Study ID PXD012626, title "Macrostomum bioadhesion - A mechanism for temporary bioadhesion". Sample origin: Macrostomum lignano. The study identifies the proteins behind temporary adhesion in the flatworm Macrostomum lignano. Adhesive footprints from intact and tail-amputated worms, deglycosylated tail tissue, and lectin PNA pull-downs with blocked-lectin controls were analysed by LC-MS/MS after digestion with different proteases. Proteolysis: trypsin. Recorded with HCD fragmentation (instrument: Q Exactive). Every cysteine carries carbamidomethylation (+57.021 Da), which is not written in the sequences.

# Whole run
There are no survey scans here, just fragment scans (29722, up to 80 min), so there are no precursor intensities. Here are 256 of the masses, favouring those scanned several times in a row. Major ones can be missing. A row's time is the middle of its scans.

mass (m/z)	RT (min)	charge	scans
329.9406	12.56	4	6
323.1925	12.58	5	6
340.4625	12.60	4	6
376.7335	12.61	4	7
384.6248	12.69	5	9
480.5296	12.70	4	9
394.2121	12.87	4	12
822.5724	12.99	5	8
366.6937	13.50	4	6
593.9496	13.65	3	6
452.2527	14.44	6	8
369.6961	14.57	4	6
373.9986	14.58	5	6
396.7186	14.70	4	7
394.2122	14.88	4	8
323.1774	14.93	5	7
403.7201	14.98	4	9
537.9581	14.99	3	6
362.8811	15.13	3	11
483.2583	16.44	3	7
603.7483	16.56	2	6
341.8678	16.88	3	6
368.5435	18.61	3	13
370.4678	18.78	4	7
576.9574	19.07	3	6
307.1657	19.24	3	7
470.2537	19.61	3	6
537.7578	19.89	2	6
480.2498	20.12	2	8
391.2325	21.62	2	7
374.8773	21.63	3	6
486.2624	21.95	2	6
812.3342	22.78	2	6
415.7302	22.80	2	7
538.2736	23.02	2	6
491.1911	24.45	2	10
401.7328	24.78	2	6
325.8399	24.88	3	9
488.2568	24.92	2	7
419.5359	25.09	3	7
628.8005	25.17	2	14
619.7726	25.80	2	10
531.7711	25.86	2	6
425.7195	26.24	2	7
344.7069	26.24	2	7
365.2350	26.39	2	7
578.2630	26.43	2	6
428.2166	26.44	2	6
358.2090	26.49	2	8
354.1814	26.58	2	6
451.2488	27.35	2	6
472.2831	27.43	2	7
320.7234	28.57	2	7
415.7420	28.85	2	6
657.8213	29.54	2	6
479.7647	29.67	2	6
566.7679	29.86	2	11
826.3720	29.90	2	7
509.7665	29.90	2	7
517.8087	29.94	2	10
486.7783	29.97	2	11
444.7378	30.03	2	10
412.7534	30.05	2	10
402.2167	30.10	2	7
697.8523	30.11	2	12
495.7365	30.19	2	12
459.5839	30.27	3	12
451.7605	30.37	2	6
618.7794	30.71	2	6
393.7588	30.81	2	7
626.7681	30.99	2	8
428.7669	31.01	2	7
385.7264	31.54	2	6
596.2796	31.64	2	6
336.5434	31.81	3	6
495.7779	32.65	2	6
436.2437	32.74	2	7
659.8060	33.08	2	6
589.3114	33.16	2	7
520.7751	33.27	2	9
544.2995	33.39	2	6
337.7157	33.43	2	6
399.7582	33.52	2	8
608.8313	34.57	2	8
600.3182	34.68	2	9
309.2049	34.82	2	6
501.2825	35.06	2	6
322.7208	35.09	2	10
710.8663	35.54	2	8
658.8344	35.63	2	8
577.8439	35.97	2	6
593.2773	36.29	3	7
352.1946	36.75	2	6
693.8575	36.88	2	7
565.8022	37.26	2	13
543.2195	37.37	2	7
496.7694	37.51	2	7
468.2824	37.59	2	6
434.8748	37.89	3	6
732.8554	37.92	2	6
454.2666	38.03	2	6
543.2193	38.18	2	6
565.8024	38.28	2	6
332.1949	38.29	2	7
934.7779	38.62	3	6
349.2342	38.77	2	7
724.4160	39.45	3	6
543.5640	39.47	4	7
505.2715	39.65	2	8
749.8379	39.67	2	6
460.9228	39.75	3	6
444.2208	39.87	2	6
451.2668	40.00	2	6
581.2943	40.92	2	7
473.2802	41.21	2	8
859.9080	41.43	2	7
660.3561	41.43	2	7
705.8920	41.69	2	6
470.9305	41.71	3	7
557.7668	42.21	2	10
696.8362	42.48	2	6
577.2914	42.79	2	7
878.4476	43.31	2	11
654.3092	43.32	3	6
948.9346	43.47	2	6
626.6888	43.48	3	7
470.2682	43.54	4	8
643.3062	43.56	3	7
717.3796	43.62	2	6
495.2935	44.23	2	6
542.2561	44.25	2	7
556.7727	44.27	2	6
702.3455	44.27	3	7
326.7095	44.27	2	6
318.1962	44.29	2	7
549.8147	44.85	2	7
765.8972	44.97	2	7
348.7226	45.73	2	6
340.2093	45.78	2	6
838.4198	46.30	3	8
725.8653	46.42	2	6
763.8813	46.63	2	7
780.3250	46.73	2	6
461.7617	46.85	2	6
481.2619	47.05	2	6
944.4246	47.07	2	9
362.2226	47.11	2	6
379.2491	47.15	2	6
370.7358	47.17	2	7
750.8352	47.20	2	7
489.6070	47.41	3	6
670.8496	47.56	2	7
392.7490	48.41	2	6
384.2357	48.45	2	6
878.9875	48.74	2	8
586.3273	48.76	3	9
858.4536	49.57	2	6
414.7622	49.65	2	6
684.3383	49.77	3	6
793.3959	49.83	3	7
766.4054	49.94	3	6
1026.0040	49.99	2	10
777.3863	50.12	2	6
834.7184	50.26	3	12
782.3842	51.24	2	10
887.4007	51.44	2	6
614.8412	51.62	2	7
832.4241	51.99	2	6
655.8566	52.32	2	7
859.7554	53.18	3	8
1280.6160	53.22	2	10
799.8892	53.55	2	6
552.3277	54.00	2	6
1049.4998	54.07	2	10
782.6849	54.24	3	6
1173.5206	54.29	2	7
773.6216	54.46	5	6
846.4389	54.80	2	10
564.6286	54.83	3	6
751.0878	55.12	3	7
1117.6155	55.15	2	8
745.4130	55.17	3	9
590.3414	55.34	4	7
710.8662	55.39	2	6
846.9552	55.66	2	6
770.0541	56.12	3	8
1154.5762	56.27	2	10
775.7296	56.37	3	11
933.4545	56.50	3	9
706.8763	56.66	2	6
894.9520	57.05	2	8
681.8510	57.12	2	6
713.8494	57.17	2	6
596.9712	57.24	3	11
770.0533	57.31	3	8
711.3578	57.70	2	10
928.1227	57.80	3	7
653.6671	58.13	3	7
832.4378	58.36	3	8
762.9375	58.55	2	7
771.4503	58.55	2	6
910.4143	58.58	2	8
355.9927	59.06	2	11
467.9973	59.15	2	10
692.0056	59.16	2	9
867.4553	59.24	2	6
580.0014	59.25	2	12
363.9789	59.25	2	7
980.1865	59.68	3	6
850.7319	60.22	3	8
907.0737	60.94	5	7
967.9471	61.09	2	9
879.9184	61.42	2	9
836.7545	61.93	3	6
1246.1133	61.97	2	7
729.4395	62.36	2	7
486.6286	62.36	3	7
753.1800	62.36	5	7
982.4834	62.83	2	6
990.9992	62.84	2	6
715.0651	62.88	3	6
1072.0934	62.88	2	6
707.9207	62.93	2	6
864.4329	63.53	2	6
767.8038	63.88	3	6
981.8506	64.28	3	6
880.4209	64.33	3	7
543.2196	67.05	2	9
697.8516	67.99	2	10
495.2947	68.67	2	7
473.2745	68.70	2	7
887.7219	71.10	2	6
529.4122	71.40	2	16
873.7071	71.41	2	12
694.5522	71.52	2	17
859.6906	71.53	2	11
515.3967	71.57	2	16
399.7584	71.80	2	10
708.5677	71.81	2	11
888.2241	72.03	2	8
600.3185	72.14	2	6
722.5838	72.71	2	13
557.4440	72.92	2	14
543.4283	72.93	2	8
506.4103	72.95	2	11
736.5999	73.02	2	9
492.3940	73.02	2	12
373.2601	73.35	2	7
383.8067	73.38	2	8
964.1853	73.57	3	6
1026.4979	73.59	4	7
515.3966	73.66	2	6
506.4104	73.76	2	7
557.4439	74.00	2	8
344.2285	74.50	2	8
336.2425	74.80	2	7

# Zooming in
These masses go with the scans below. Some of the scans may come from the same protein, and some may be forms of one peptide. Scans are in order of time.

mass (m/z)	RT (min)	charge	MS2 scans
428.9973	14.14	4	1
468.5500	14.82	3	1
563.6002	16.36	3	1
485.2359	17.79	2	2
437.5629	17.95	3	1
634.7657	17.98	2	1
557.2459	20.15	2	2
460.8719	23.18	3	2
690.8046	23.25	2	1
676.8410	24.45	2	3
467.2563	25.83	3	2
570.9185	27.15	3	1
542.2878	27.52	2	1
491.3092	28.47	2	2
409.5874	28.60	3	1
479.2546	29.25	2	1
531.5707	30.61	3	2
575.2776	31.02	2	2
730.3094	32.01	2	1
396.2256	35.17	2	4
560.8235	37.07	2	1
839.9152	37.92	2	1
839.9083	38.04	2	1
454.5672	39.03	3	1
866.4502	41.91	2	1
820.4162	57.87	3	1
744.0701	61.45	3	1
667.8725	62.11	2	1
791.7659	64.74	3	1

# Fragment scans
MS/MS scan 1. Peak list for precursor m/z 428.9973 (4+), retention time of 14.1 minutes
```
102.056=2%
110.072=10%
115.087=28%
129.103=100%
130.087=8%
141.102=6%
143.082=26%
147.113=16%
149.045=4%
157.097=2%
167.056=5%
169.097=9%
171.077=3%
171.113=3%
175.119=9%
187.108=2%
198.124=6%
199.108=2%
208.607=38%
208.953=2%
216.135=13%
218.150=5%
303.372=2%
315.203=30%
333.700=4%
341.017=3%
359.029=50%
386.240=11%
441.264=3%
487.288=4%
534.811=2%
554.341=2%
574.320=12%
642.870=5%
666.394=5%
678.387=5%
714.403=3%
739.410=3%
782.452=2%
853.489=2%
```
Ion assignments: no ion series assigned
Top hit: no peptide assigned

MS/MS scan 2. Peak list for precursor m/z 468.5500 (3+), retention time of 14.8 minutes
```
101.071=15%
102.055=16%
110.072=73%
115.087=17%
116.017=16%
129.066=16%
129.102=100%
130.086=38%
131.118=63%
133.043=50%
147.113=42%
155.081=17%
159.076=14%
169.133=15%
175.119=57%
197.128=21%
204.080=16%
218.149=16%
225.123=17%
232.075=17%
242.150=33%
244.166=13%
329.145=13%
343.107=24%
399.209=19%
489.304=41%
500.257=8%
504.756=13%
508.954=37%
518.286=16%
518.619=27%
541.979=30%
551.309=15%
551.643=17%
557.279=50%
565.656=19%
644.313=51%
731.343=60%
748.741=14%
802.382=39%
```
Ion assignments: {"175.119": "y1 +R", "399.209": "y3 +SH", "500.257": "y4 +T", "557.279": "y5 +G", "644.313": "y6 +S", "731.343": "y7 +S", "802.382": "y8 +A", "242.150": "b2 +LQ", "225.123": "b2-NH3", "329.145": "internal-QEA", "101.071": "imm Q", "102.055": "imm E", "110.072": "imm H", "133.043": "imm C(cam)"}
Top hit: LQEACASSGTSHR (99%)
Protein: dynamin GTPase (BOX15_Mlig002684g2, A0A267FWQ3)

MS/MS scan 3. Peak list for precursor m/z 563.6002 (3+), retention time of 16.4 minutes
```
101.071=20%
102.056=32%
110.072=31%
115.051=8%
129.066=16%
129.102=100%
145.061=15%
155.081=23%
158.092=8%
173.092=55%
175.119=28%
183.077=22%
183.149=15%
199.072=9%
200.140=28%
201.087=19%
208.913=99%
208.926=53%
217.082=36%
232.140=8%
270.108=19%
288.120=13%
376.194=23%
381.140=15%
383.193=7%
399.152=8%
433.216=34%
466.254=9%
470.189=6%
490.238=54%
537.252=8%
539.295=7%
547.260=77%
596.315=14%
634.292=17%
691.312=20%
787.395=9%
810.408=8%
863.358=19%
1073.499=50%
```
Ion assignments: {"175.119": "y1 +R", "232.140": "y2 +G", "376.194": "y4 +GS", "433.216": "y5 +G", "490.238": "y6 +G", "547.260": "y7 +G", "634.292": "y8 +S", "691.312": "y9 +G", "863.358": "y11 +GD", "1073.499": "y13 +PI", "537.252": "y13(2+)", "201.087": "b2 +EA", "288.120": "b3 +S", "158.092": "y1-NH3", "183.077": "b2-H2O", "270.108": "b3-H2O", "399.152": "b4-H2O", "470.189": "b5-H2O", "102.056": "a1", "173.092": "a2", "115.051": "internal-GG", "145.061": "internal-GS", "199.072": "internal-SE-H2O", "200.140": "internal-AK", "217.082": "internal-SE", "383.193": "internal-PIGD"}
Top hit: EASEAKPIGDGSGGGGSGR (99%)
Protein: T-complex protein 11-like protein 1 (A0A1I8I4A3)

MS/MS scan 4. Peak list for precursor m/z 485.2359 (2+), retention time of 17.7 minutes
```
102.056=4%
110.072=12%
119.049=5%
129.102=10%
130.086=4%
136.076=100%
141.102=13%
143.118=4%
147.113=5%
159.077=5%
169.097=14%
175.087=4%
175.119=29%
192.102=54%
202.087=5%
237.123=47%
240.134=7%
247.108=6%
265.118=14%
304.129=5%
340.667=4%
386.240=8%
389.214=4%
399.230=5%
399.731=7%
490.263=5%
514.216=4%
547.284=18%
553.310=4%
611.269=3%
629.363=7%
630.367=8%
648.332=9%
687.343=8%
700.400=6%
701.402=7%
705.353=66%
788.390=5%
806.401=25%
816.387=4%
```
Ion assignments: {"175.119": "y1 +R", "389.214": "y3 +VD", "490.263": "y4 +T", "547.284": "y5 +G", "648.332": "y6 +T", "705.353": "y7 +G", "806.401": "y8 +T", "265.118": "b2 +YT", "687.343": "y7-H2O", "788.390": "y8-H2O", "247.108": "b2-H2O", "304.129": "b3-H2O", "237.123": "a2", "159.077": "internal-TG", "136.076": "imm Y"}
Top hit: YTGTGTVDR (99%)
Protein: Uncharacterized protein (BOX15_Mlig012092g2, A0A267GLL1)

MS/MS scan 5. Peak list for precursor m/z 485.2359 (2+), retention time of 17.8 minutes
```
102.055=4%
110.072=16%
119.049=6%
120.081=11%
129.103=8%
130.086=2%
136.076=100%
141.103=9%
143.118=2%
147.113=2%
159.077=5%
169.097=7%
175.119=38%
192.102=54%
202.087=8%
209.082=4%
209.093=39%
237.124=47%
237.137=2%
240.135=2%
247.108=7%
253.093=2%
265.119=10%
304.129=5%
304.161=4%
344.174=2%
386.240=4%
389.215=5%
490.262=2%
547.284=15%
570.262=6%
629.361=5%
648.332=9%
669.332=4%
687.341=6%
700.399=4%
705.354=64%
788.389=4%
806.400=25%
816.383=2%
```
Same precursor as scan 4 and at about the same time. The peaks in common include that scan's b2, y1, y3, y4, y5, y6, y7 and y8.
Ion assignments: {"175.119": "y1 +R", "389.215": "y3 +VD", "490.262": "y4 +T", "547.284": "y5 +G", "648.332": "y6 +T", "705.354": "y7 +G", "806.400": "y8 +T", "265.119": "b2 +YT", "687.341": "y7-H2O", "344.174": "y7-H2O(2+)", "788.389": "y8-H2O", "247.108": "b2-H2O", "304.129": "b3-H2O", "237.124": "a2", "159.077": "internal-TG", "136.076": "imm Y"}
Top hit: YTGTGTVDR (99%)
Protein: Uncharacterized protein (BOX15_Mlig012092g2, A0A267GLL1)

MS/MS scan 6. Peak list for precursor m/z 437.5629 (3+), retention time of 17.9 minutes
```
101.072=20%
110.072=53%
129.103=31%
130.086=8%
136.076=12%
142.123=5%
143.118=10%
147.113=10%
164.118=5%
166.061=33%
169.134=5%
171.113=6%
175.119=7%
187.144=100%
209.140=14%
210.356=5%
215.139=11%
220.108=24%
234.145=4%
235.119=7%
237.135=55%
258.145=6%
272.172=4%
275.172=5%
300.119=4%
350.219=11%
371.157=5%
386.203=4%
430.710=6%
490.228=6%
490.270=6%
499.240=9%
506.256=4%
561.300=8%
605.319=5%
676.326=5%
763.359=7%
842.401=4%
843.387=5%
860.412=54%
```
Ion assignments: {"147.113": "y1 +K", "275.172": "y2 +Q", "561.300": "y5 +ASQ", "676.326": "y6 +D", "763.359": "y7 +S", "860.412": "y8 +P", "430.710": "y8(2+)", "499.240": "y9(2+) +H", "605.319": "y11(2+) +LV", "215.139": "b2 +TL", "129.103": "y1-H2O", "130.086": "y1-NH3", "258.145": "y2-NH3", "386.203": "y3-NH3", "842.401": "y8-H2O", "843.387": "y8-NH3", "187.144": "a2", "209.140": "internal-VH-CO", "235.119": "internal-HP", "237.135": "internal-VH", "300.119": "internal-PSD", "350.219": "internal-LVH", "371.157": "internal-PSDA", "101.072": "imm Q", "110.072": "imm H"}
Top hit: TLVHPSDASQQK (99%)
Protein: Hypoxia up-regulated protein 1 (A0A1I8IAH5)

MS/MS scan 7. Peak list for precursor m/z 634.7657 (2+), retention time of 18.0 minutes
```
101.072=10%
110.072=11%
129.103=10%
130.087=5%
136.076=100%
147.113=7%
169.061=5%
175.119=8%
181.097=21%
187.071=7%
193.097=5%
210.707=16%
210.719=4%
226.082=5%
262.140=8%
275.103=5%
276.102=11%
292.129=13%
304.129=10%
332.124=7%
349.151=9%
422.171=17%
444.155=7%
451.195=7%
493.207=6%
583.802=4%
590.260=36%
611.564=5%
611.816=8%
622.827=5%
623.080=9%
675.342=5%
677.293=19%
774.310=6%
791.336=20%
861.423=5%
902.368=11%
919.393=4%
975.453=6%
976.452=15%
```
Ion assignments: {"147.113": "y1 +K", "262.140": "y2 +D", "422.171": "y3 +C", "493.207": "y4 +A", "590.260": "y5 +P", "677.293": "y6 +S", "791.336": "y7 +N", "919.393": "y8 +Q", "187.071": "b2 +EG", "129.103": "y1-H2O", "130.087": "y1-NH3", "774.310": "y7-NH3", "902.368": "y8-NH3", "451.195": "y8-H2O(2+)", "169.061": "b2-H2O", "332.124": "b3-H2O", "292.129": "internal-YQ", "349.151": "internal-GYQ", "444.155": "internal-PACD", "101.072": "imm Q", "136.076": "imm Y"}
Top hit: EGYQNSPACDK (99%)
Protein: Receptor protein-tyrosine kinase (BOX15_Mlig024543g2, A0A267FXJ2)

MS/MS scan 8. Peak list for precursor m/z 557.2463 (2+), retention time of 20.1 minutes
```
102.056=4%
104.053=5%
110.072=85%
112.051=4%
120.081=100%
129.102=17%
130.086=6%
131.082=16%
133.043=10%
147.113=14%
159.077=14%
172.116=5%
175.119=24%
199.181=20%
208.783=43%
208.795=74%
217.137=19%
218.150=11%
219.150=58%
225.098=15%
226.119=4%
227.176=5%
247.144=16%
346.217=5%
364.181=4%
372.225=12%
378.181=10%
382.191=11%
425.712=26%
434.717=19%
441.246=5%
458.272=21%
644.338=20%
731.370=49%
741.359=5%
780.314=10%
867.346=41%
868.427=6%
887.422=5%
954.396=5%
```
Ion assignments: {"147.113": "y1 +K", "218.150": "y2 +A", "378.181": "y3 +C", "780.314": "y7", "867.346": "y8 +S", "247.144": "b2 +VF", "129.102": "y1-H2O", "130.086": "y1-NH3", "219.150": "a2", "120.081": "imm F", "133.043": "imm C(cam)"}
Top hit: VFSGCNACAK (99%)
Protein: Uncharacterized protein (BOX15_Mlig012092g2, A0A267GLL1)

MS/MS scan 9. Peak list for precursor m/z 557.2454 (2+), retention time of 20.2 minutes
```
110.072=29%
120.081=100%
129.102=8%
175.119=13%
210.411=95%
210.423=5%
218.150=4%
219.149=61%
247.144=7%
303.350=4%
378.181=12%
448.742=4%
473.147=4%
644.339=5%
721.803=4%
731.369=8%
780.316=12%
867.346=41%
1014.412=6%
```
The same precursor as scan 8 and at about the same time. The peaks in common include scan 8's b2, y2, y3, y7 and y8.
Ion assignments: {"218.150": "y2 +AK", "378.181": "y3 +C", "780.316": "y7", "867.346": "y8 +S", "1014.412": "y9 +F", "247.144": "b2 +VF", "129.102": "y1-H2O", "219.149": "a2", "120.081": "imm F"}
Top hit: VFSGCNACAK (99%)
Protein: Uncharacterized protein (BOX15_Mlig012092g2, A0A267GLL1)

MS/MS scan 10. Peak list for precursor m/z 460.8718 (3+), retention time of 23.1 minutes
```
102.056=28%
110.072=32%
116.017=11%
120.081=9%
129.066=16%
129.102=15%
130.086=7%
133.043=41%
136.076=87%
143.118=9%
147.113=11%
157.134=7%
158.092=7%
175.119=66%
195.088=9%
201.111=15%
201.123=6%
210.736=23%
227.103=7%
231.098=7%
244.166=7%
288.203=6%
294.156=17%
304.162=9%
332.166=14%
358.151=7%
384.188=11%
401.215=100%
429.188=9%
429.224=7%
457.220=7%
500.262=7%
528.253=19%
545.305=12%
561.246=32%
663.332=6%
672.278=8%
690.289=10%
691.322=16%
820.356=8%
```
Ion assignments: {"175.119": "y1 +R", "304.162": "y2 +E", "401.215": "y3 +P", "201.111": "y3(2+)", "561.246": "y4 +C", "690.289": "y5 +E", "294.156": "b3 +VGH", "457.220": "b4 +Y", "528.253": "b5 +A", "691.322": "b6 +Y", "820.356": "b7 +E", "158.092": "y1-NH3", "384.188": "y3-NH3", "672.278": "y5-H2O", "129.102": "a2", "429.224": "a4", "500.262": "a5", "195.088": "internal-GH", "227.103": "internal-PE", "358.151": "internal-GHY", "429.188": "internal-GHYA", "102.056": "imm E", "110.072": "imm H", "133.043": "imm C(cam)", "136.076": "imm Y"}
Top hit: VGHYAYECPER (99%)
Protein: CCHC-type domain-containing protein (BOX15_Mlig003447g2, A0A267DI79)

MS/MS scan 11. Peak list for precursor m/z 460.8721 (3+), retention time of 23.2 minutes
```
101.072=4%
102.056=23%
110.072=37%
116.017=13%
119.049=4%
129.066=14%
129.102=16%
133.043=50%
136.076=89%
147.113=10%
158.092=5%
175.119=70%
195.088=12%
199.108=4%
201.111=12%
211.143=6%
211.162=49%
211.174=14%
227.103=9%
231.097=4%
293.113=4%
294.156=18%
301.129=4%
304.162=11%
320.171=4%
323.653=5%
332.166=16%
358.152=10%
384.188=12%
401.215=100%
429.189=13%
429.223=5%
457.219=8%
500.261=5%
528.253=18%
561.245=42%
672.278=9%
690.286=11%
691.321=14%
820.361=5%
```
Same precursor as scan 10 and at about the same time. The peaks in common include scan 10's b6, b7, y1, y2, y3, y3(2+), y4 and y5.
Ion assignments: {"175.119": "y1 +R", "304.162": "y2 +E", "401.215": "y3 +P", "201.111": "y3(2+)", "561.245": "y4 +C", "690.286": "y5 +E", "294.156": "b3 +VGH", "457.219": "b4 +Y", "528.253": "b5 +A", "691.321": "b6 +Y", "820.361": "b7 +E", "158.092": "y1-NH3", "384.188": "y3-NH3", "672.278": "y5-H2O", "129.102": "a2", "429.223": "a4", "500.261": "a5", "195.088": "internal-GH", "199.108": "internal-PE-CO", "227.103": "internal-PE", "293.113": "internal-YE", "301.129": "internal-HY", "358.152": "internal-GHY", "429.189": "internal-GHYA", "102.056": "imm E", "110.072": "imm H", "133.043": "imm C(cam)", "136.076": "imm Y"}
Top hit: VGHYAYECPER (99%)
Protein: CCHC-type domain-containing protein (BOX15_Mlig003447g2, A0A267DI79)

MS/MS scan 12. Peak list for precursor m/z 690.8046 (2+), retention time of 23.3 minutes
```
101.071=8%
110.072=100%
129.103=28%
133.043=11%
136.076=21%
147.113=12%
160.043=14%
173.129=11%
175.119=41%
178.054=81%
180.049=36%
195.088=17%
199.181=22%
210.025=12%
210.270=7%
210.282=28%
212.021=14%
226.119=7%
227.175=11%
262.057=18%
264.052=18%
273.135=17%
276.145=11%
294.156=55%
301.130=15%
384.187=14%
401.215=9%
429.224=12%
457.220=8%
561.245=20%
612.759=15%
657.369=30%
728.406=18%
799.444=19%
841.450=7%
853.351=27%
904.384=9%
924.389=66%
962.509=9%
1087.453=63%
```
Same neutral mass as scan 11, at another charge and at about the same time. The peaks in common include that scan's b3, b4, y1, y3 and y4.
Ion assignments: {"175.119": "y1 +R", "401.215": "y3 +PE", "561.245": "y4 +C", "853.351": "y6 +YE", "924.389": "y7 +A", "1087.453": "y8 +Y", "612.759": "y9(2+) +H", "294.156": "b3 +VGH", "457.220": "b4 +Y", "384.187": "y3-NH3", "276.145": "b3-H2O", "129.103": "a2", "429.224": "a4", "195.088": "internal-GH", "273.135": "internal-HY-CO", "301.130": "internal-HY", "110.072": "imm H", "133.043": "imm C(cam)", "136.076": "imm Y"}
Top hit: VGHYAYECPER (99%)
Protein: CCHC-type domain-containing protein (BOX15_Mlig003447g2, A0A267DI79)

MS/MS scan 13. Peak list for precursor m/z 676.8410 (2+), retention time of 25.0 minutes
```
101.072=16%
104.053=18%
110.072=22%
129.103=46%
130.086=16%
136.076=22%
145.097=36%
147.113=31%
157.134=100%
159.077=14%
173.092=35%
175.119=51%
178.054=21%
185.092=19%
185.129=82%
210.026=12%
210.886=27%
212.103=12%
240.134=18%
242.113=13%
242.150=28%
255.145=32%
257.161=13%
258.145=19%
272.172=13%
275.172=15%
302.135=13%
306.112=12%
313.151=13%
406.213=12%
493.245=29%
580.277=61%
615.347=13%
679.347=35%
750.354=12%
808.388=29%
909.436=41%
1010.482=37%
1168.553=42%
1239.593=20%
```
Ion assignments: {"147.113": "y1 +K", "275.172": "y2 +Q", "406.213": "y3 +M", "493.245": "y4 +S", "580.277": "y5 +S", "679.347": "y6 +V", "808.388": "y7 +E", "909.436": "y8 +T", "1010.482": "y9 +T", "1168.553": "y11 +GT", "1239.593": "y12 +A", "185.129": "b2 +IA", "242.150": "b3 +G", "129.103": "y1-H2O", "130.086": "y1-NH3", "257.161": "y2-H2O", "258.145": "y2-NH3", "157.134": "a2", "159.077": "internal-GT", "306.112": "internal-SSM", "101.072": "imm Q", "104.053": "imm M"}
Top hit: IAGTTTEVSSMQK (99%)
Protein: Receptor protein-tyrosine kinase (BOX15_Mlig024543g2, A0A267FXJ2)

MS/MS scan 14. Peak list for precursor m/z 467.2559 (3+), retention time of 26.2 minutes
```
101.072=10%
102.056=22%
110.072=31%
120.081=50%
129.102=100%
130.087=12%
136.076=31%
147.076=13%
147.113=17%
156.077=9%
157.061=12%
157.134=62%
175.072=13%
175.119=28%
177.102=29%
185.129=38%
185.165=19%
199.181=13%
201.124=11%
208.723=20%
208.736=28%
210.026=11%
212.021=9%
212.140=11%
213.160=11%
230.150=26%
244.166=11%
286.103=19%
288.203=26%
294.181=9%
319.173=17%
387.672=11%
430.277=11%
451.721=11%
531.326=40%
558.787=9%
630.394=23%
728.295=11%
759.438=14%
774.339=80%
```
Ion assignments: {"175.119": "y1 +R", "319.173": "y3 +GS", "774.339": "y8", "387.672": "y8(2+)", "451.721": "y9(2+) +K", "558.787": "y11(2+) +LT", "185.129": "b2 +AL", "157.134": "a2", "102.056": "imm E"}
Top hit: ALVLTKPGEGDGSR (90%)
Protein: a variant or close relative of Receptor protein-tyrosine kinase (BOX15_Mlig024543g2, A0A267FXJ2)

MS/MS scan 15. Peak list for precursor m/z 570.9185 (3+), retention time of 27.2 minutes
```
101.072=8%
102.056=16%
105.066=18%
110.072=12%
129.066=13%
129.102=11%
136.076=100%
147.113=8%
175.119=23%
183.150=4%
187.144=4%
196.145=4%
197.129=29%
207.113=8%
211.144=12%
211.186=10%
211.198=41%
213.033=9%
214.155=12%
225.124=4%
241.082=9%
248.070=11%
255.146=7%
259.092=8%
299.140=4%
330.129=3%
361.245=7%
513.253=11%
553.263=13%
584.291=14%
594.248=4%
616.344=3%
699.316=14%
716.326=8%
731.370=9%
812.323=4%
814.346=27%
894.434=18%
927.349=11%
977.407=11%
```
Ion assignments: {"175.119": "y1 +R", "513.253": "y4 +NSH", "584.291": "y5 +A", "699.316": "y6 +D", "814.346": "y7 +D", "977.407": "y8 +Y", "225.124": "b2-NH3", "553.263": "b5-H2O", "716.326": "b6-H2O", "101.072": "a1", "214.155": "a2", "241.082": "internal-EE-H2O", "259.092": "internal-EE", "330.129": "internal-EEA", "102.056": "imm E", "110.072": "imm H", "136.076": "imm Y"}
Top hit: QIEEAYYDDANSHR (90%)
Protein: Receptor protein-tyrosine kinase (BOX15_Mlig024543g2, A0A267FXJ2)

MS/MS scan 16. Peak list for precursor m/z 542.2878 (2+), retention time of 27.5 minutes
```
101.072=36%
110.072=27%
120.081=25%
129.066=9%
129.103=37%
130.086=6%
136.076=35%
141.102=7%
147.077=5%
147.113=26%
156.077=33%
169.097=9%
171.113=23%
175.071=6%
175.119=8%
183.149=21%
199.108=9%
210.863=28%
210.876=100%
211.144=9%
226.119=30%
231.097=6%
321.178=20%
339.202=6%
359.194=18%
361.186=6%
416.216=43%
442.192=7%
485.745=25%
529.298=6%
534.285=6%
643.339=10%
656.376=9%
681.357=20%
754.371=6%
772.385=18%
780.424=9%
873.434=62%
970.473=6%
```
Ion assignments: {"147.113": "y1 +K", "359.194": "y3 +PD", "416.216": "y4 +G", "529.298": "y5 +I", "643.339": "y6 +N", "772.385": "y7 +E", "873.434": "y8 +T", "970.473": "y9 +P", "485.745": "y9(2+)", "211.144": "b2 +LP", "129.103": "y1-H2O", "130.086": "y1-NH3", "754.371": "y7-H2O", "183.149": "a2", "442.192": "internal-PTEN"}
Top hit: LPTENIGPDK (99%)
Protein: Receptor protein-tyrosine kinase (BOX15_Mlig024543g2, A0A267FXJ2)

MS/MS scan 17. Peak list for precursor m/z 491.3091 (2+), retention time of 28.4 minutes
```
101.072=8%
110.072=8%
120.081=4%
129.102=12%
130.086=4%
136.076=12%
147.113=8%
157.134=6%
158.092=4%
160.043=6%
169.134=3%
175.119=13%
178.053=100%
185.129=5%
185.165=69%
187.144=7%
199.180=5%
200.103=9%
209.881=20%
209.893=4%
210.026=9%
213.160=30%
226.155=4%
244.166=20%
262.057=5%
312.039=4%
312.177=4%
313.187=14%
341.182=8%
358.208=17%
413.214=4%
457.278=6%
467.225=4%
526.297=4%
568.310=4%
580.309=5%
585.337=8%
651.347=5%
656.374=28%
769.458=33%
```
Ion assignments: {"147.113": "y1 +K", "244.166": "y2 +P", "358.208": "y3 +N", "457.278": "y4 +V", "585.337": "y5 +Q", "656.374": "y6 +A", "769.458": "y7 +I", "213.160": "b2 +VI", "129.102": "y1-H2O", "130.086": "y1-NH3", "226.155": "y2-H2O", "341.182": "y3-NH3", "568.310": "y5-NH3", "185.165": "a2", "157.134": "internal-IA-CO", "185.129": "internal-IA", "200.103": "internal-AQ", "313.187": "internal-IAQ", "413.214": "internal-AQVN", "101.072": "imm Q"}
Top hit: VIIAQVNPK (99%)
Protein: Uncharacterized protein (BOX15_Mlig011356g1, A0A267GGB3)

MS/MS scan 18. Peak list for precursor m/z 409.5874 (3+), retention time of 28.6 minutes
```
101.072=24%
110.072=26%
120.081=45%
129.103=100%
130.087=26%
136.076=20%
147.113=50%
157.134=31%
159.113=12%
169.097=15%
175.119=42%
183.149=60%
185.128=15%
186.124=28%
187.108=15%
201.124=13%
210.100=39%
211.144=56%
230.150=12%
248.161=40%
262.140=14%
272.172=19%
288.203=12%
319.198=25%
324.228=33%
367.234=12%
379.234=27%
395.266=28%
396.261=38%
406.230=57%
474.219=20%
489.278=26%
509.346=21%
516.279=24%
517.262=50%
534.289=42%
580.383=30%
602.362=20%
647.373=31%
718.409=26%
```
Ion assignments: {"147.113": "y1 +K", "248.161": "y2 +T", "319.198": "y3 +A", "406.230": "y4 +S", "534.289": "y5 +Q", "647.373": "y6 +L", "718.409": "y7 +A", "186.124": "b2 +GK", "396.261": "b4 +PI", "509.346": "b5 +I", "580.383": "b6 +A", "129.103": "y1-H2O", "130.087": "y1-NH3", "230.150": "y2-H2O", "516.279": "y5-H2O", "517.262": "y5-NH3", "169.097": "b2-NH3", "379.234": "b4-NH3", "157.134": "internal-IA-CO", "183.149": "internal-PI-CO", "185.128": "internal-IA", "211.144": "internal-PI", "324.228": "internal-PII", "395.266": "internal-PIIA", "101.072": "imm Q"}
Top hit: GKPIIALQSATK (99%)
Protein: Uncharacterized protein (BOX15_Mlig011356g1, A0A267GGB3)

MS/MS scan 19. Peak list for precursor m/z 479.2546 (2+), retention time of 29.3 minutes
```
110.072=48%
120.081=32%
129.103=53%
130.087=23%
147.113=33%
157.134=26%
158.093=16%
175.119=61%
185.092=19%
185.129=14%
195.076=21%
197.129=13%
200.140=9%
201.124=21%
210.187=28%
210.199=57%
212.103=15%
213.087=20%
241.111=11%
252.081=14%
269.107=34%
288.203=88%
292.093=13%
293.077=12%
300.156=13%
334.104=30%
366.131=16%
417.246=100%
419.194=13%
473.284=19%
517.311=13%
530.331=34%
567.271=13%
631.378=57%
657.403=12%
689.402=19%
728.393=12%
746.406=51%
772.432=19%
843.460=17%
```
Ion assignments: {"175.119": "y1 +R", "288.203": "y2 +L", "417.246": "y3 +E", "530.331": "y4 +I", "631.378": "y5 +T", "746.406": "y6 +D", "843.460": "y7 +P", "212.103": "b2 +NP", "158.093": "y1-NH3", "728.393": "y6-H2O", "195.076": "b2-NH3", "185.092": "internal-PD-CO", "213.087": "internal-PD"}
Top hit: NPDTIELR (99%)
Protein: Receptor protein-tyrosine kinase (BOX15_Mlig024543g2, A0A267FXJ2)

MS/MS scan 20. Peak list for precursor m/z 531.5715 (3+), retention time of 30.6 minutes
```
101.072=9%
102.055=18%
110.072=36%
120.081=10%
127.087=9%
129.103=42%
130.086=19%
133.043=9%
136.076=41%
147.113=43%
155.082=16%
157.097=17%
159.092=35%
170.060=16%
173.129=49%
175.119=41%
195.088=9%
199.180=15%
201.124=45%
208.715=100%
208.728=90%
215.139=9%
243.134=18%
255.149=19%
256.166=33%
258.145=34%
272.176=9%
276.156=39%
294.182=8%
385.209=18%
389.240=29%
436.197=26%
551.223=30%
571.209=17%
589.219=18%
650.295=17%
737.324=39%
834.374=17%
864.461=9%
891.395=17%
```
Ion assignments: {"175.119": "y1 +R", "436.197": "y3 +CT", "551.223": "y4 +D", "650.295": "y5 +V", "737.324": "y6 +S", "834.374": "y7 +P", "891.395": "y8 +G", "195.088": "b2 +HG", "589.219": "b5 +FCS", "571.209": "b5-H2O", "258.145": "internal-SLG", "110.072": "imm H", "120.081": "imm F", "133.043": "imm C(cam)"}
Top hit: HGFCSLGPSVDCTR (99%)
Protein: Uncharacterized protein (BOX15_Mlig011356g1, A0A267GGB3)

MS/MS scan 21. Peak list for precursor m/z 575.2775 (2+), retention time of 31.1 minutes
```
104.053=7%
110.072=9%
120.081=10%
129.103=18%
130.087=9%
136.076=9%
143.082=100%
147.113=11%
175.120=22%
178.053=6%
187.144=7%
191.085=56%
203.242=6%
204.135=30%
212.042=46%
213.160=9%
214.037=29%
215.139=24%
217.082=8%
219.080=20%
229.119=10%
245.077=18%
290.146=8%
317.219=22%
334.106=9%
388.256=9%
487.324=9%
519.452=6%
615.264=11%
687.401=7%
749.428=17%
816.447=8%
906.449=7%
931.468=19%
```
Ion assignments: {"147.113": "y1 +K", "204.135": "y2 +G", "317.219": "y3 +I", "388.256": "y4 +A", "487.324": "y5 +V", "687.401": "y7 +AE", "816.447": "y8 +E", "931.468": "y9 +D", "219.080": "b2 +SM", "334.106": "b3 +D", "129.103": "y1-H2O", "130.087": "y1-NH3", "191.085": "a2", "104.053": "imm M"}
Top hit: SMDEAEVAIGK (99%)
Protein: Uncharacterized protein (BOX15_Mlig011356g1, A0A267GGB3)

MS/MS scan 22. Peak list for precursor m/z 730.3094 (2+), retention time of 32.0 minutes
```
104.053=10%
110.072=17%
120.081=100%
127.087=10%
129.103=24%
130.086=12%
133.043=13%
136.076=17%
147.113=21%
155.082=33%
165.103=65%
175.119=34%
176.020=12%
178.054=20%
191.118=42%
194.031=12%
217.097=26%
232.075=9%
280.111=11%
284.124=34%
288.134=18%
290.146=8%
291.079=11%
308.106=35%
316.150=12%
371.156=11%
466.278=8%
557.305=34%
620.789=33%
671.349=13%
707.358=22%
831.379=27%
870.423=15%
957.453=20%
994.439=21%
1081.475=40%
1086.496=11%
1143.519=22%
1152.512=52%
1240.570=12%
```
Ion assignments: {"175.119": "y1 +R", "290.146": "y2 +D", "557.305": "y5 +PGI", "671.349": "y6 +N", "831.379": "y7 +C", "994.439": "y8 +Y", "1081.475": "y9 +S", "1152.512": "y10 +A", "308.106": "b2 +FC", "280.111": "a2", "127.087": "internal-PG-CO", "155.082": "internal-PG", "232.075": "internal-CA", "120.081": "imm F", "133.043": "imm C(cam)", "136.076": "imm Y"}
Top hit: FCASYCNPGIDR (99%)
Protein: Uncharacterized protein (BOX15_Mlig012092g2, A0A267GLL1)

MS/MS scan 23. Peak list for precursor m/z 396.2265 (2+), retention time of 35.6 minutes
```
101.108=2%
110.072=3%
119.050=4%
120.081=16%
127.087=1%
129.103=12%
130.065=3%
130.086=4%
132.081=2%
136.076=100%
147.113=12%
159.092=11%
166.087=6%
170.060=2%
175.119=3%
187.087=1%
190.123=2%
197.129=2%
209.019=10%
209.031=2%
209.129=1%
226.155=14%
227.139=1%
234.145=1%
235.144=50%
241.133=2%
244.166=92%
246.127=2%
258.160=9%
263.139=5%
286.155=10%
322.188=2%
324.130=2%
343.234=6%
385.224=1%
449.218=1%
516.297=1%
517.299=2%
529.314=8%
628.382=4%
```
Ion assignments: no ion series assigned
Top hit: no confident match

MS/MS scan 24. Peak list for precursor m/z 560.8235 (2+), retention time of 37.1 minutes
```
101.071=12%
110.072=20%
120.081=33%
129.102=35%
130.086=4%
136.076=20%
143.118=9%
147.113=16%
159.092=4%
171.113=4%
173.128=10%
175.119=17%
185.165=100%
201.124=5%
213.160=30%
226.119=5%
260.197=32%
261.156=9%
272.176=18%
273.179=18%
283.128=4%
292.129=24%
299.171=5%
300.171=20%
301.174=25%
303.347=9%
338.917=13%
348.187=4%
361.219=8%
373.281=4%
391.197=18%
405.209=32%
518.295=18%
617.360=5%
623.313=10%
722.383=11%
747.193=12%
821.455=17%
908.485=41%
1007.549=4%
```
Ion assignments: {"147.113": "y1 +K", "261.156": "y2 +N", "348.187": "y3 +S", "405.209": "y4 +G", "518.295": "y5 +I", "617.360": "y6 +V", "821.455": "y8 +GF", "908.485": "y9 +S", "1007.549": "y10 +V", "213.160": "b2 +IV", "129.102": "y1-H2O", "130.086": "y1-NH3", "185.165": "a2", "143.118": "internal-IG-CO", "171.113": "internal-IG", "292.129": "internal-SGF", "391.197": "internal-VSGF", "120.081": "imm F"}
Top hit: IVSGFVIGSNK (99%)
Protein: Uncharacterized protein (BOX15_Mlig011356g1, A0A267GGB3)

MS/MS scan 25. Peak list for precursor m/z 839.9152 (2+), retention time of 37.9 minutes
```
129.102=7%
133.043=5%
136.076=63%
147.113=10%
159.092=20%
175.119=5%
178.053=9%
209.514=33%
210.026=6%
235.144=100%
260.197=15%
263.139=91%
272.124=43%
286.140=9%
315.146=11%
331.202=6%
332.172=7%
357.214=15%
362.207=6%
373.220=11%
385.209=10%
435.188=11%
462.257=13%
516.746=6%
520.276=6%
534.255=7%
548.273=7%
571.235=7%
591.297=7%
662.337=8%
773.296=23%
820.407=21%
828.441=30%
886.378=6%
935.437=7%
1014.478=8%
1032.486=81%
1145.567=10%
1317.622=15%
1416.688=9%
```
Ion assignments: {"147.113": "y1 +K", "260.197": "y2 +I", "462.257": "y4 +SD", "591.297": "y5 +E", "662.337": "y6 +A", "820.407": "y8 +GT", "935.437": "y9 +D", "1032.486": "y10 +P", "516.746": "y10(2+)", "1145.567": "y11 +L", "1317.622": "y13 +GD", "1416.688": "y14 +V", "263.139": "b2 +VY", "362.207": "b3 +V", "534.255": "b5 +GD", "129.102": "y1-H2O", "357.214": "y3-H2O", "1014.478": "y10-H2O", "235.144": "a2", "272.124": "internal-VGD", "286.140": "internal-GDL", "385.209": "internal-VGDL", "435.188": "internal-YVGD", "571.235": "internal-PDGTAE", "136.076": "imm Y"}
Top hit: VYVGDLPDGTAESDIK (99%)
Protein: CCHC-type domain-containing protein (BOX15_Mlig003447g2, A0A267DI79)

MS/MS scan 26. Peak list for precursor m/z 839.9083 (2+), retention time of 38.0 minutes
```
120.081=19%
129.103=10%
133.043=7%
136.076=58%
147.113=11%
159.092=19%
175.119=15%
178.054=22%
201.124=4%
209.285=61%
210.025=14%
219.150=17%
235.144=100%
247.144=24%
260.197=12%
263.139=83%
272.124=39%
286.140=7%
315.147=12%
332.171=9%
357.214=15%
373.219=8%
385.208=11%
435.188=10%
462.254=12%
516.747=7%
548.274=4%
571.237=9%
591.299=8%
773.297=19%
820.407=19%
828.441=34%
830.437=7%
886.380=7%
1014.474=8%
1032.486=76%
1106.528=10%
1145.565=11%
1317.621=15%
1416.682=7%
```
The same precursor as scan 25 and at about the same time. The peaks in common include that scan's y4, y5, y8, y10, y10(2+), y11, y13 and y14.
Ion assignments: {"147.113": "y1 +K", "260.197": "y2 +I", "462.254": "y4 +SD", "591.299": "y5 +E", "820.407": "y8 +GTA", "1032.486": "y10 +PD", "516.747": "y10(2+)", "1145.565": "y11 +L", "1317.621": "y13 +GD", "1416.682": "y14 +V", "263.139": "b2 +VY", "129.103": "y1-H2O", "357.214": "y3-H2O", "1014.474": "y10-H2O", "235.144": "a2", "272.124": "internal-VGD", "286.140": "internal-GDL", "385.208": "internal-VGDL", "435.188": "internal-YVGD", "571.237": "internal-PDGTAE", "136.076": "imm Y"}
Top hit: VYVGDLPDGTAESDIK (90%)
Protein: CCHC-type domain-containing protein (BOX15_Mlig003447g2, A0A267DI79)

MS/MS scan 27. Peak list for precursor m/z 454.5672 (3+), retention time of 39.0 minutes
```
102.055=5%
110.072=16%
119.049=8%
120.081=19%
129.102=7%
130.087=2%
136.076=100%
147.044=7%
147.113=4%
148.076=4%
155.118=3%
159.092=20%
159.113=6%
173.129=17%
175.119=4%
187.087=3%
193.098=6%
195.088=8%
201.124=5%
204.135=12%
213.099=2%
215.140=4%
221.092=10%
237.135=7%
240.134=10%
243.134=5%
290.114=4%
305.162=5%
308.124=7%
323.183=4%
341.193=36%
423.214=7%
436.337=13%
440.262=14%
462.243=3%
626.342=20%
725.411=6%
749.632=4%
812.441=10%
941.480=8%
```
Ion assignments: {"147.113": "y1 +K", "204.135": "y2 +G", "341.193": "y3 +H", "440.262": "y4 +V", "626.342": "y5 +W", "725.411": "y6 +V", "812.441": "y7 +S", "941.480": "y8 +E", "221.092": "b2 +YG", "308.124": "b3 +S", "129.102": "y1-H2O", "130.087": "y1-NH3", "323.183": "y3-H2O", "305.162": "y5-NH3(2+)", "462.243": "y8-H2O(2+)", "290.114": "b3-H2O", "193.098": "a2", "173.129": "internal-SL-CO", "195.088": "internal-HG", "201.124": "internal-SL", "215.140": "internal-LE-CO", "237.135": "internal-VH", "243.134": "internal-LE", "423.214": "internal-WVH", "102.055": "imm E", "110.072": "imm H", "136.076": "imm Y", "159.092": "imm W"}
Top hit: YGSLESVWVHGK (99%)
Protein: CCHC-type domain-containing protein (BOX15_Mlig003447g2, A0A267DI79)

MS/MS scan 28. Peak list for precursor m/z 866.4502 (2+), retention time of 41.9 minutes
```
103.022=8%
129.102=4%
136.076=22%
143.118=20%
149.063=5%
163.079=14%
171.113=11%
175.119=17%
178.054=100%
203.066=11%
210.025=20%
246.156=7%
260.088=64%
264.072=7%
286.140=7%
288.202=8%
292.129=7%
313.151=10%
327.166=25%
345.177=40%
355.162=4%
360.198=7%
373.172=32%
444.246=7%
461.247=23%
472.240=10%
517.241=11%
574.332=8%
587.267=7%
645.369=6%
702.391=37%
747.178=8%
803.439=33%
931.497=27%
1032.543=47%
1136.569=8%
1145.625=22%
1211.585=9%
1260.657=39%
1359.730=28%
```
Ion assignments: {"175.119": "y1 +R", "246.156": "y2 +A", "360.198": "y3 +N", "461.247": "y4 +T", "574.332": "y5 +I", "645.369": "y6 +A", "702.391": "y7 +G", "803.439": "y8 +T", "931.497": "y9 +Q", "1032.543": "y10 +T", "1145.625": "y11 +L", "1260.657": "y12 +D", "1359.730": "y13 +V", "203.066": "b2 +SD", "260.088": "b3 +G", "373.172": "b4 +I", "472.240": "b5 +V", "587.267": "b6 +D", "355.162": "b4-H2O", "345.177": "a4", "444.246": "a5", "143.118": "internal-GI-CO", "171.113": "internal-GI", "286.140": "internal-DGI"}
Top hit: SDGIVDLTQTGAITNAR (99%)
Protein: Uncharacterized protein (BOX15_Mlig011356g1, A0A267GGB3)

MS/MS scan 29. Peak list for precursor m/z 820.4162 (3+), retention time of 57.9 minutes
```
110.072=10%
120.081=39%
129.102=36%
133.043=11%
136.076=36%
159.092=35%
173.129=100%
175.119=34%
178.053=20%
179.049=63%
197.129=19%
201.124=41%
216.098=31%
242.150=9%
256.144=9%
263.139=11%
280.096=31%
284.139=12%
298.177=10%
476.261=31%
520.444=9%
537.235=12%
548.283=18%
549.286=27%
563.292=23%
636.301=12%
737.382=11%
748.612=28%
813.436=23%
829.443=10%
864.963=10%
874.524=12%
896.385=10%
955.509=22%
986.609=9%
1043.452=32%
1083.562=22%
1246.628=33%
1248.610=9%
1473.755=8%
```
Ion assignments: {"175.119": "y1 +R", "476.261": "y4 +PGF", "563.292": "y5 +S", "813.436": "y7 +HL", "955.509": "y9 +AA", "1083.562": "y10 +Q", "1246.628": "y11 +Y", "1473.755": "y14 +GAV", "737.382": "y14(2+)", "829.443": "y16(2+) +AL", "864.963": "y17(2+) +A", "201.124": "b2 +SI", "173.129": "a2", "216.098": "internal-NT", "242.150": "internal-ALG", "263.139": "internal-VY", "298.177": "internal-LSP", "110.072": "imm H", "120.081": "imm F", "136.076": "imm Y"}
Top hit: SINTDEAAALGAVYQAAHLSPGFR (90%)
Protein: Hypoxia up-regulated protein 1 (A0A1I8IAH5)
Probable co-eluting peptide: GVIDNVFEMVCTEK [z=2] - y4 537.235, y5 636.301, y7 896.385, y8 1043.452

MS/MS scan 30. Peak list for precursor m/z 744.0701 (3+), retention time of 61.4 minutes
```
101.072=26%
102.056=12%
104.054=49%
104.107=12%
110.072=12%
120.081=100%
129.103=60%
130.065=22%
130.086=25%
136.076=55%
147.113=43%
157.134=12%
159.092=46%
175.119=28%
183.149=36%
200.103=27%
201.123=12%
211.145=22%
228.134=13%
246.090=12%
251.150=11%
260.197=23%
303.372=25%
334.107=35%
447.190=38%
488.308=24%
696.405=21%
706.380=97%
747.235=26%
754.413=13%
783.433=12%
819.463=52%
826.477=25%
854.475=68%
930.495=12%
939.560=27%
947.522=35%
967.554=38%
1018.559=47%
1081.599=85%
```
Ion assignments: {"147.113": "y1 +K", "260.197": "y2 +I", "488.308": "y4 +DL", "706.380": "y6 +SM", "819.463": "y7 +I", "947.522": "y8 +Q", "1018.559": "y9 +A", "201.123": "b2 +VT", "696.405": "b6", "783.433": "b7 +S", "854.475": "b8 +A", "967.554": "b9 +L", "1081.599": "b10 +N", "129.103": "y1-H2O", "130.086": "y1-NH3", "930.495": "y8-NH3", "826.477": "a8", "939.560": "a9", "183.149": "internal-PI-CO", "200.103": "internal-AQ", "211.145": "internal-PI", "228.134": "internal-LN", "246.090": "internal-NM", "334.107": "internal-SMD", "447.190": "internal-ISMD", "101.072": "imm Q", "102.056": "imm E", "104.054": "imm M"}
Top hit: VTRPIESALNMAQISMDLIK (99%)
Protein: Hypoxia up-regulated protein 1 (A0A1I8IAH5)

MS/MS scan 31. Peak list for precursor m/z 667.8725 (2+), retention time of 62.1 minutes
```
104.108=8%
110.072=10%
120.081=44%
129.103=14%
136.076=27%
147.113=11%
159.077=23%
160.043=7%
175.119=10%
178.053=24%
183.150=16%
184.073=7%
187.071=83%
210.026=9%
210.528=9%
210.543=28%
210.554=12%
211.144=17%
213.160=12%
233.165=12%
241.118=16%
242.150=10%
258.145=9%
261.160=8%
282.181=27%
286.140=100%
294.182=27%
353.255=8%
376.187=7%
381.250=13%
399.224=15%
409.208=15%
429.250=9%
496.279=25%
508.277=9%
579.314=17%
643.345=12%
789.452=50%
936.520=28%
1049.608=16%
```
Ion assignments: {"147.113": "y1 +K", "294.182": "y2 +F", "409.208": "y3 +D", "508.277": "y4 +V", "579.314": "y5 +A", "789.452": "y7 +PL", "936.520": "y8 +F", "1049.608": "y9 +L", "187.071": "b2 +DA", "286.140": "b3 +V", "399.224": "b4 +L", "643.345": "b6 +FP", "129.103": "y1-H2O", "159.077": "a2", "258.145": "a3", "183.150": "internal-PL-CO", "211.144": "internal-PL", "213.160": "internal-VL", "233.165": "internal-LF-CO", "261.160": "internal-LF", "282.181": "internal-PLA", "381.250": "internal-PLAV", "429.250": "internal-FPLA", "496.279": "internal-PLAVD", "120.081": "imm F"}
Top hit: DAVLFPLAVDFK (99%)
Protein: Hypoxia up-regulated protein 1 (A0A1I8IAH5)

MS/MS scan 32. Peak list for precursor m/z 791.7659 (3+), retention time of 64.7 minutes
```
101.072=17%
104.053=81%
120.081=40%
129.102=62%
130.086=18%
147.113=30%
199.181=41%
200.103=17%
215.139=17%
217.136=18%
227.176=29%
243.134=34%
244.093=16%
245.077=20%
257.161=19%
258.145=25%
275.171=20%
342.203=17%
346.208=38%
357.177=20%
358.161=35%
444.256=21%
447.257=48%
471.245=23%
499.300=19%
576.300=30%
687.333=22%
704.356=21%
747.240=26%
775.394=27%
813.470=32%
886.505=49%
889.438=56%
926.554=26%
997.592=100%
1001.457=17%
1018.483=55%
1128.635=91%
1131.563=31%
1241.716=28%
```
Ion assignments: {"147.113": "y1 +K", "275.171": "y2 +Q", "346.208": "y3 +A", "447.257": "y4 +T", "576.300": "y5 +E", "704.356": "y6 +Q", "775.394": "y7 +A", "889.438": "y8 +N", "1018.483": "y9 +E", "1131.563": "y10 +L", "813.470": "b7", "926.554": "b8 +L", "997.592": "b9 +A", "499.300": "b9(2+)", "1128.635": "b10 +M", "1241.716": "b11 +L", "129.102": "y1-H2O", "130.086": "y1-NH3", "257.161": "y2-H2O", "258.145": "y2-NH3", "687.333": "y6-NH3", "1001.457": "y9-NH3", "199.181": "internal-IL-CO", "200.103": "internal-AQ", "215.139": "internal-LT", "227.176": "internal-IL", "243.134": "internal-EI", "244.093": "internal-EN", "357.177": "internal-LEN", "358.161": "internal-VEE", "471.245": "internal-VEEI", "101.072": "imm Q", "104.053": "imm M"}
Top hit: KLTVEEILAMLLENAQETAQK via the M+1 peak (99%)
Protein: Hypoxia up-regulated protein 1 (A0A1I8IAH5)

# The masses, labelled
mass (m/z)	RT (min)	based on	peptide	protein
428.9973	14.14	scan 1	not assigned	-
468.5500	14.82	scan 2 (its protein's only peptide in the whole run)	LQEACASSGTSHR	dynamin GTPase (A0A267FWQ3) (rests on one peptide)
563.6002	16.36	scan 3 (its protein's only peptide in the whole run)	EASEAKPIGDGSGGGGSGR	T-complex protein 11-like protein 1 (A0A1I8I4A3) (rests on one peptide)
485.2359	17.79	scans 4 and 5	YTGTGTVDR	Uncharacterized protein (A0A267GLL1)
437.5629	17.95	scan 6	TLVHPSDASQQK	Hypoxia up-regulated protein 1 (A0A1I8IAH5)
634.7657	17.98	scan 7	EGYQNSPACDK	Receptor protein-tyrosine kinase (A0A267FXJ2)
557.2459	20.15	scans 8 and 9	VFSGCNACAK	Uncharacterized protein (A0A267GLL1)
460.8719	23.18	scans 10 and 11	VGHYAYECPER	CCHC-type domain-containing protein (A0A267DI79)
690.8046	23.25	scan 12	VGHYAYECPER	CCHC-type domain-containing protein (A0A267DI79)
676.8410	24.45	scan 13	IAGTTTEVSSMQK	Receptor protein-tyrosine kinase (A0A267FXJ2)
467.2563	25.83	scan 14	ALVLTKPGEGDGSR	a variant or close relative of Receptor protein-tyrosine kinase (A0A267FXJ2)
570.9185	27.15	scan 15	QIEEAYYDDANSHR	Receptor protein-tyrosine kinase (A0A267FXJ2)
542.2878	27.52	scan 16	LPTENIGPDK	Receptor protein-tyrosine kinase (A0A267FXJ2)
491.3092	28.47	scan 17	VIIAQVNPK	Uncharacterized protein (A0A267GGB3)
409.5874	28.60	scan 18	GKPIIALQSATK	Uncharacterized protein (A0A267GGB3)
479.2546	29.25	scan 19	NPDTIELR	Receptor protein-tyrosine kinase (A0A267FXJ2)
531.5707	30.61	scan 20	HGFCSLGPSVDCTR	Uncharacterized protein (A0A267GGB3)
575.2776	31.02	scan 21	SMDEAEVAIGK	Uncharacterized protein (A0A267GGB3)
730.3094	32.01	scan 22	FCASYCNPGIDR	Uncharacterized protein (A0A267GLL1)
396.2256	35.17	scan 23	not assigned	-
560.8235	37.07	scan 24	IVSGFVIGSNK	Uncharacterized protein (A0A267GGB3)
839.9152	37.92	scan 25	VYVGDLPDGTAESDIK	CCHC-type domain-containing protein (A0A267DI79)
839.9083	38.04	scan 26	VYVGDLPDGTAESDIK	CCHC-type domain-containing protein (A0A267DI79)
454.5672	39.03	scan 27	YGSLESVWVHGK	CCHC-type domain-containing protein (A0A267DI79)
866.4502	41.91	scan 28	SDGIVDLTQTGAITNAR	Uncharacterized protein (A0A267GGB3)
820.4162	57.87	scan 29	SINTDEAAALGAVYQAAHLSPGFR	Hypoxia up-regulated protein 1 (A0A1I8IAH5)
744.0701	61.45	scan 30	VTRPIESALNMAQISMDLIK	Hypoxia up-regulated protein 1 (A0A1I8IAH5)
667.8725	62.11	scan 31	DAVLFPLAVDFK	Hypoxia up-regulated protein 1 (A0A1I8IAH5)
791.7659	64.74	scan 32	KLTVEEILAMLLENAQETAQK via the M+1 peak	Hypoxia up-regulated protein 1 (A0A1I8IAH5)

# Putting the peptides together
- Scans 4, 5, 8, 9 and 22: 3 peptides of Uncharacterized protein (BOX15_Mlig012092g2, A0A267GLL1). These scans cover residues 41-50 and 53-73 of its 113 residues.
- Scans 6, 29, 30, 31 and 32: 5 peptides of Hypoxia up-regulated protein 1 (A0A1I8IAH5). These scans cover residues 842-862, 1550-1569, 1599-1622, 1630-1641 and 1876-1887 of its 2200 residues.
- Scans 7, 13, 14, 15, 16 and 19: 6 peptides of Receptor protein-tyrosine kinase (BOX15_Mlig024543g2, A0A267FXJ2) or of its close relatives.
- Scans 10, 11, 12, 25, 26 and 27: 3 peptides of CCHC-type domain-containing protein (BOX15_Mlig003447g2, A0A267DI79). These scans cover residues 14-29, 35-46 and 102-112 of its 168 residues.
- Scans 17, 18, 20, 21, 24 and 28: 6 peptides of Uncharacterized protein (BOX15_Mlig011356g1, A0A267GGB3). These scans cover residues 168-181, 189-197, 229-239, 281-297, 305-315 and 392-403 of its 477 residues.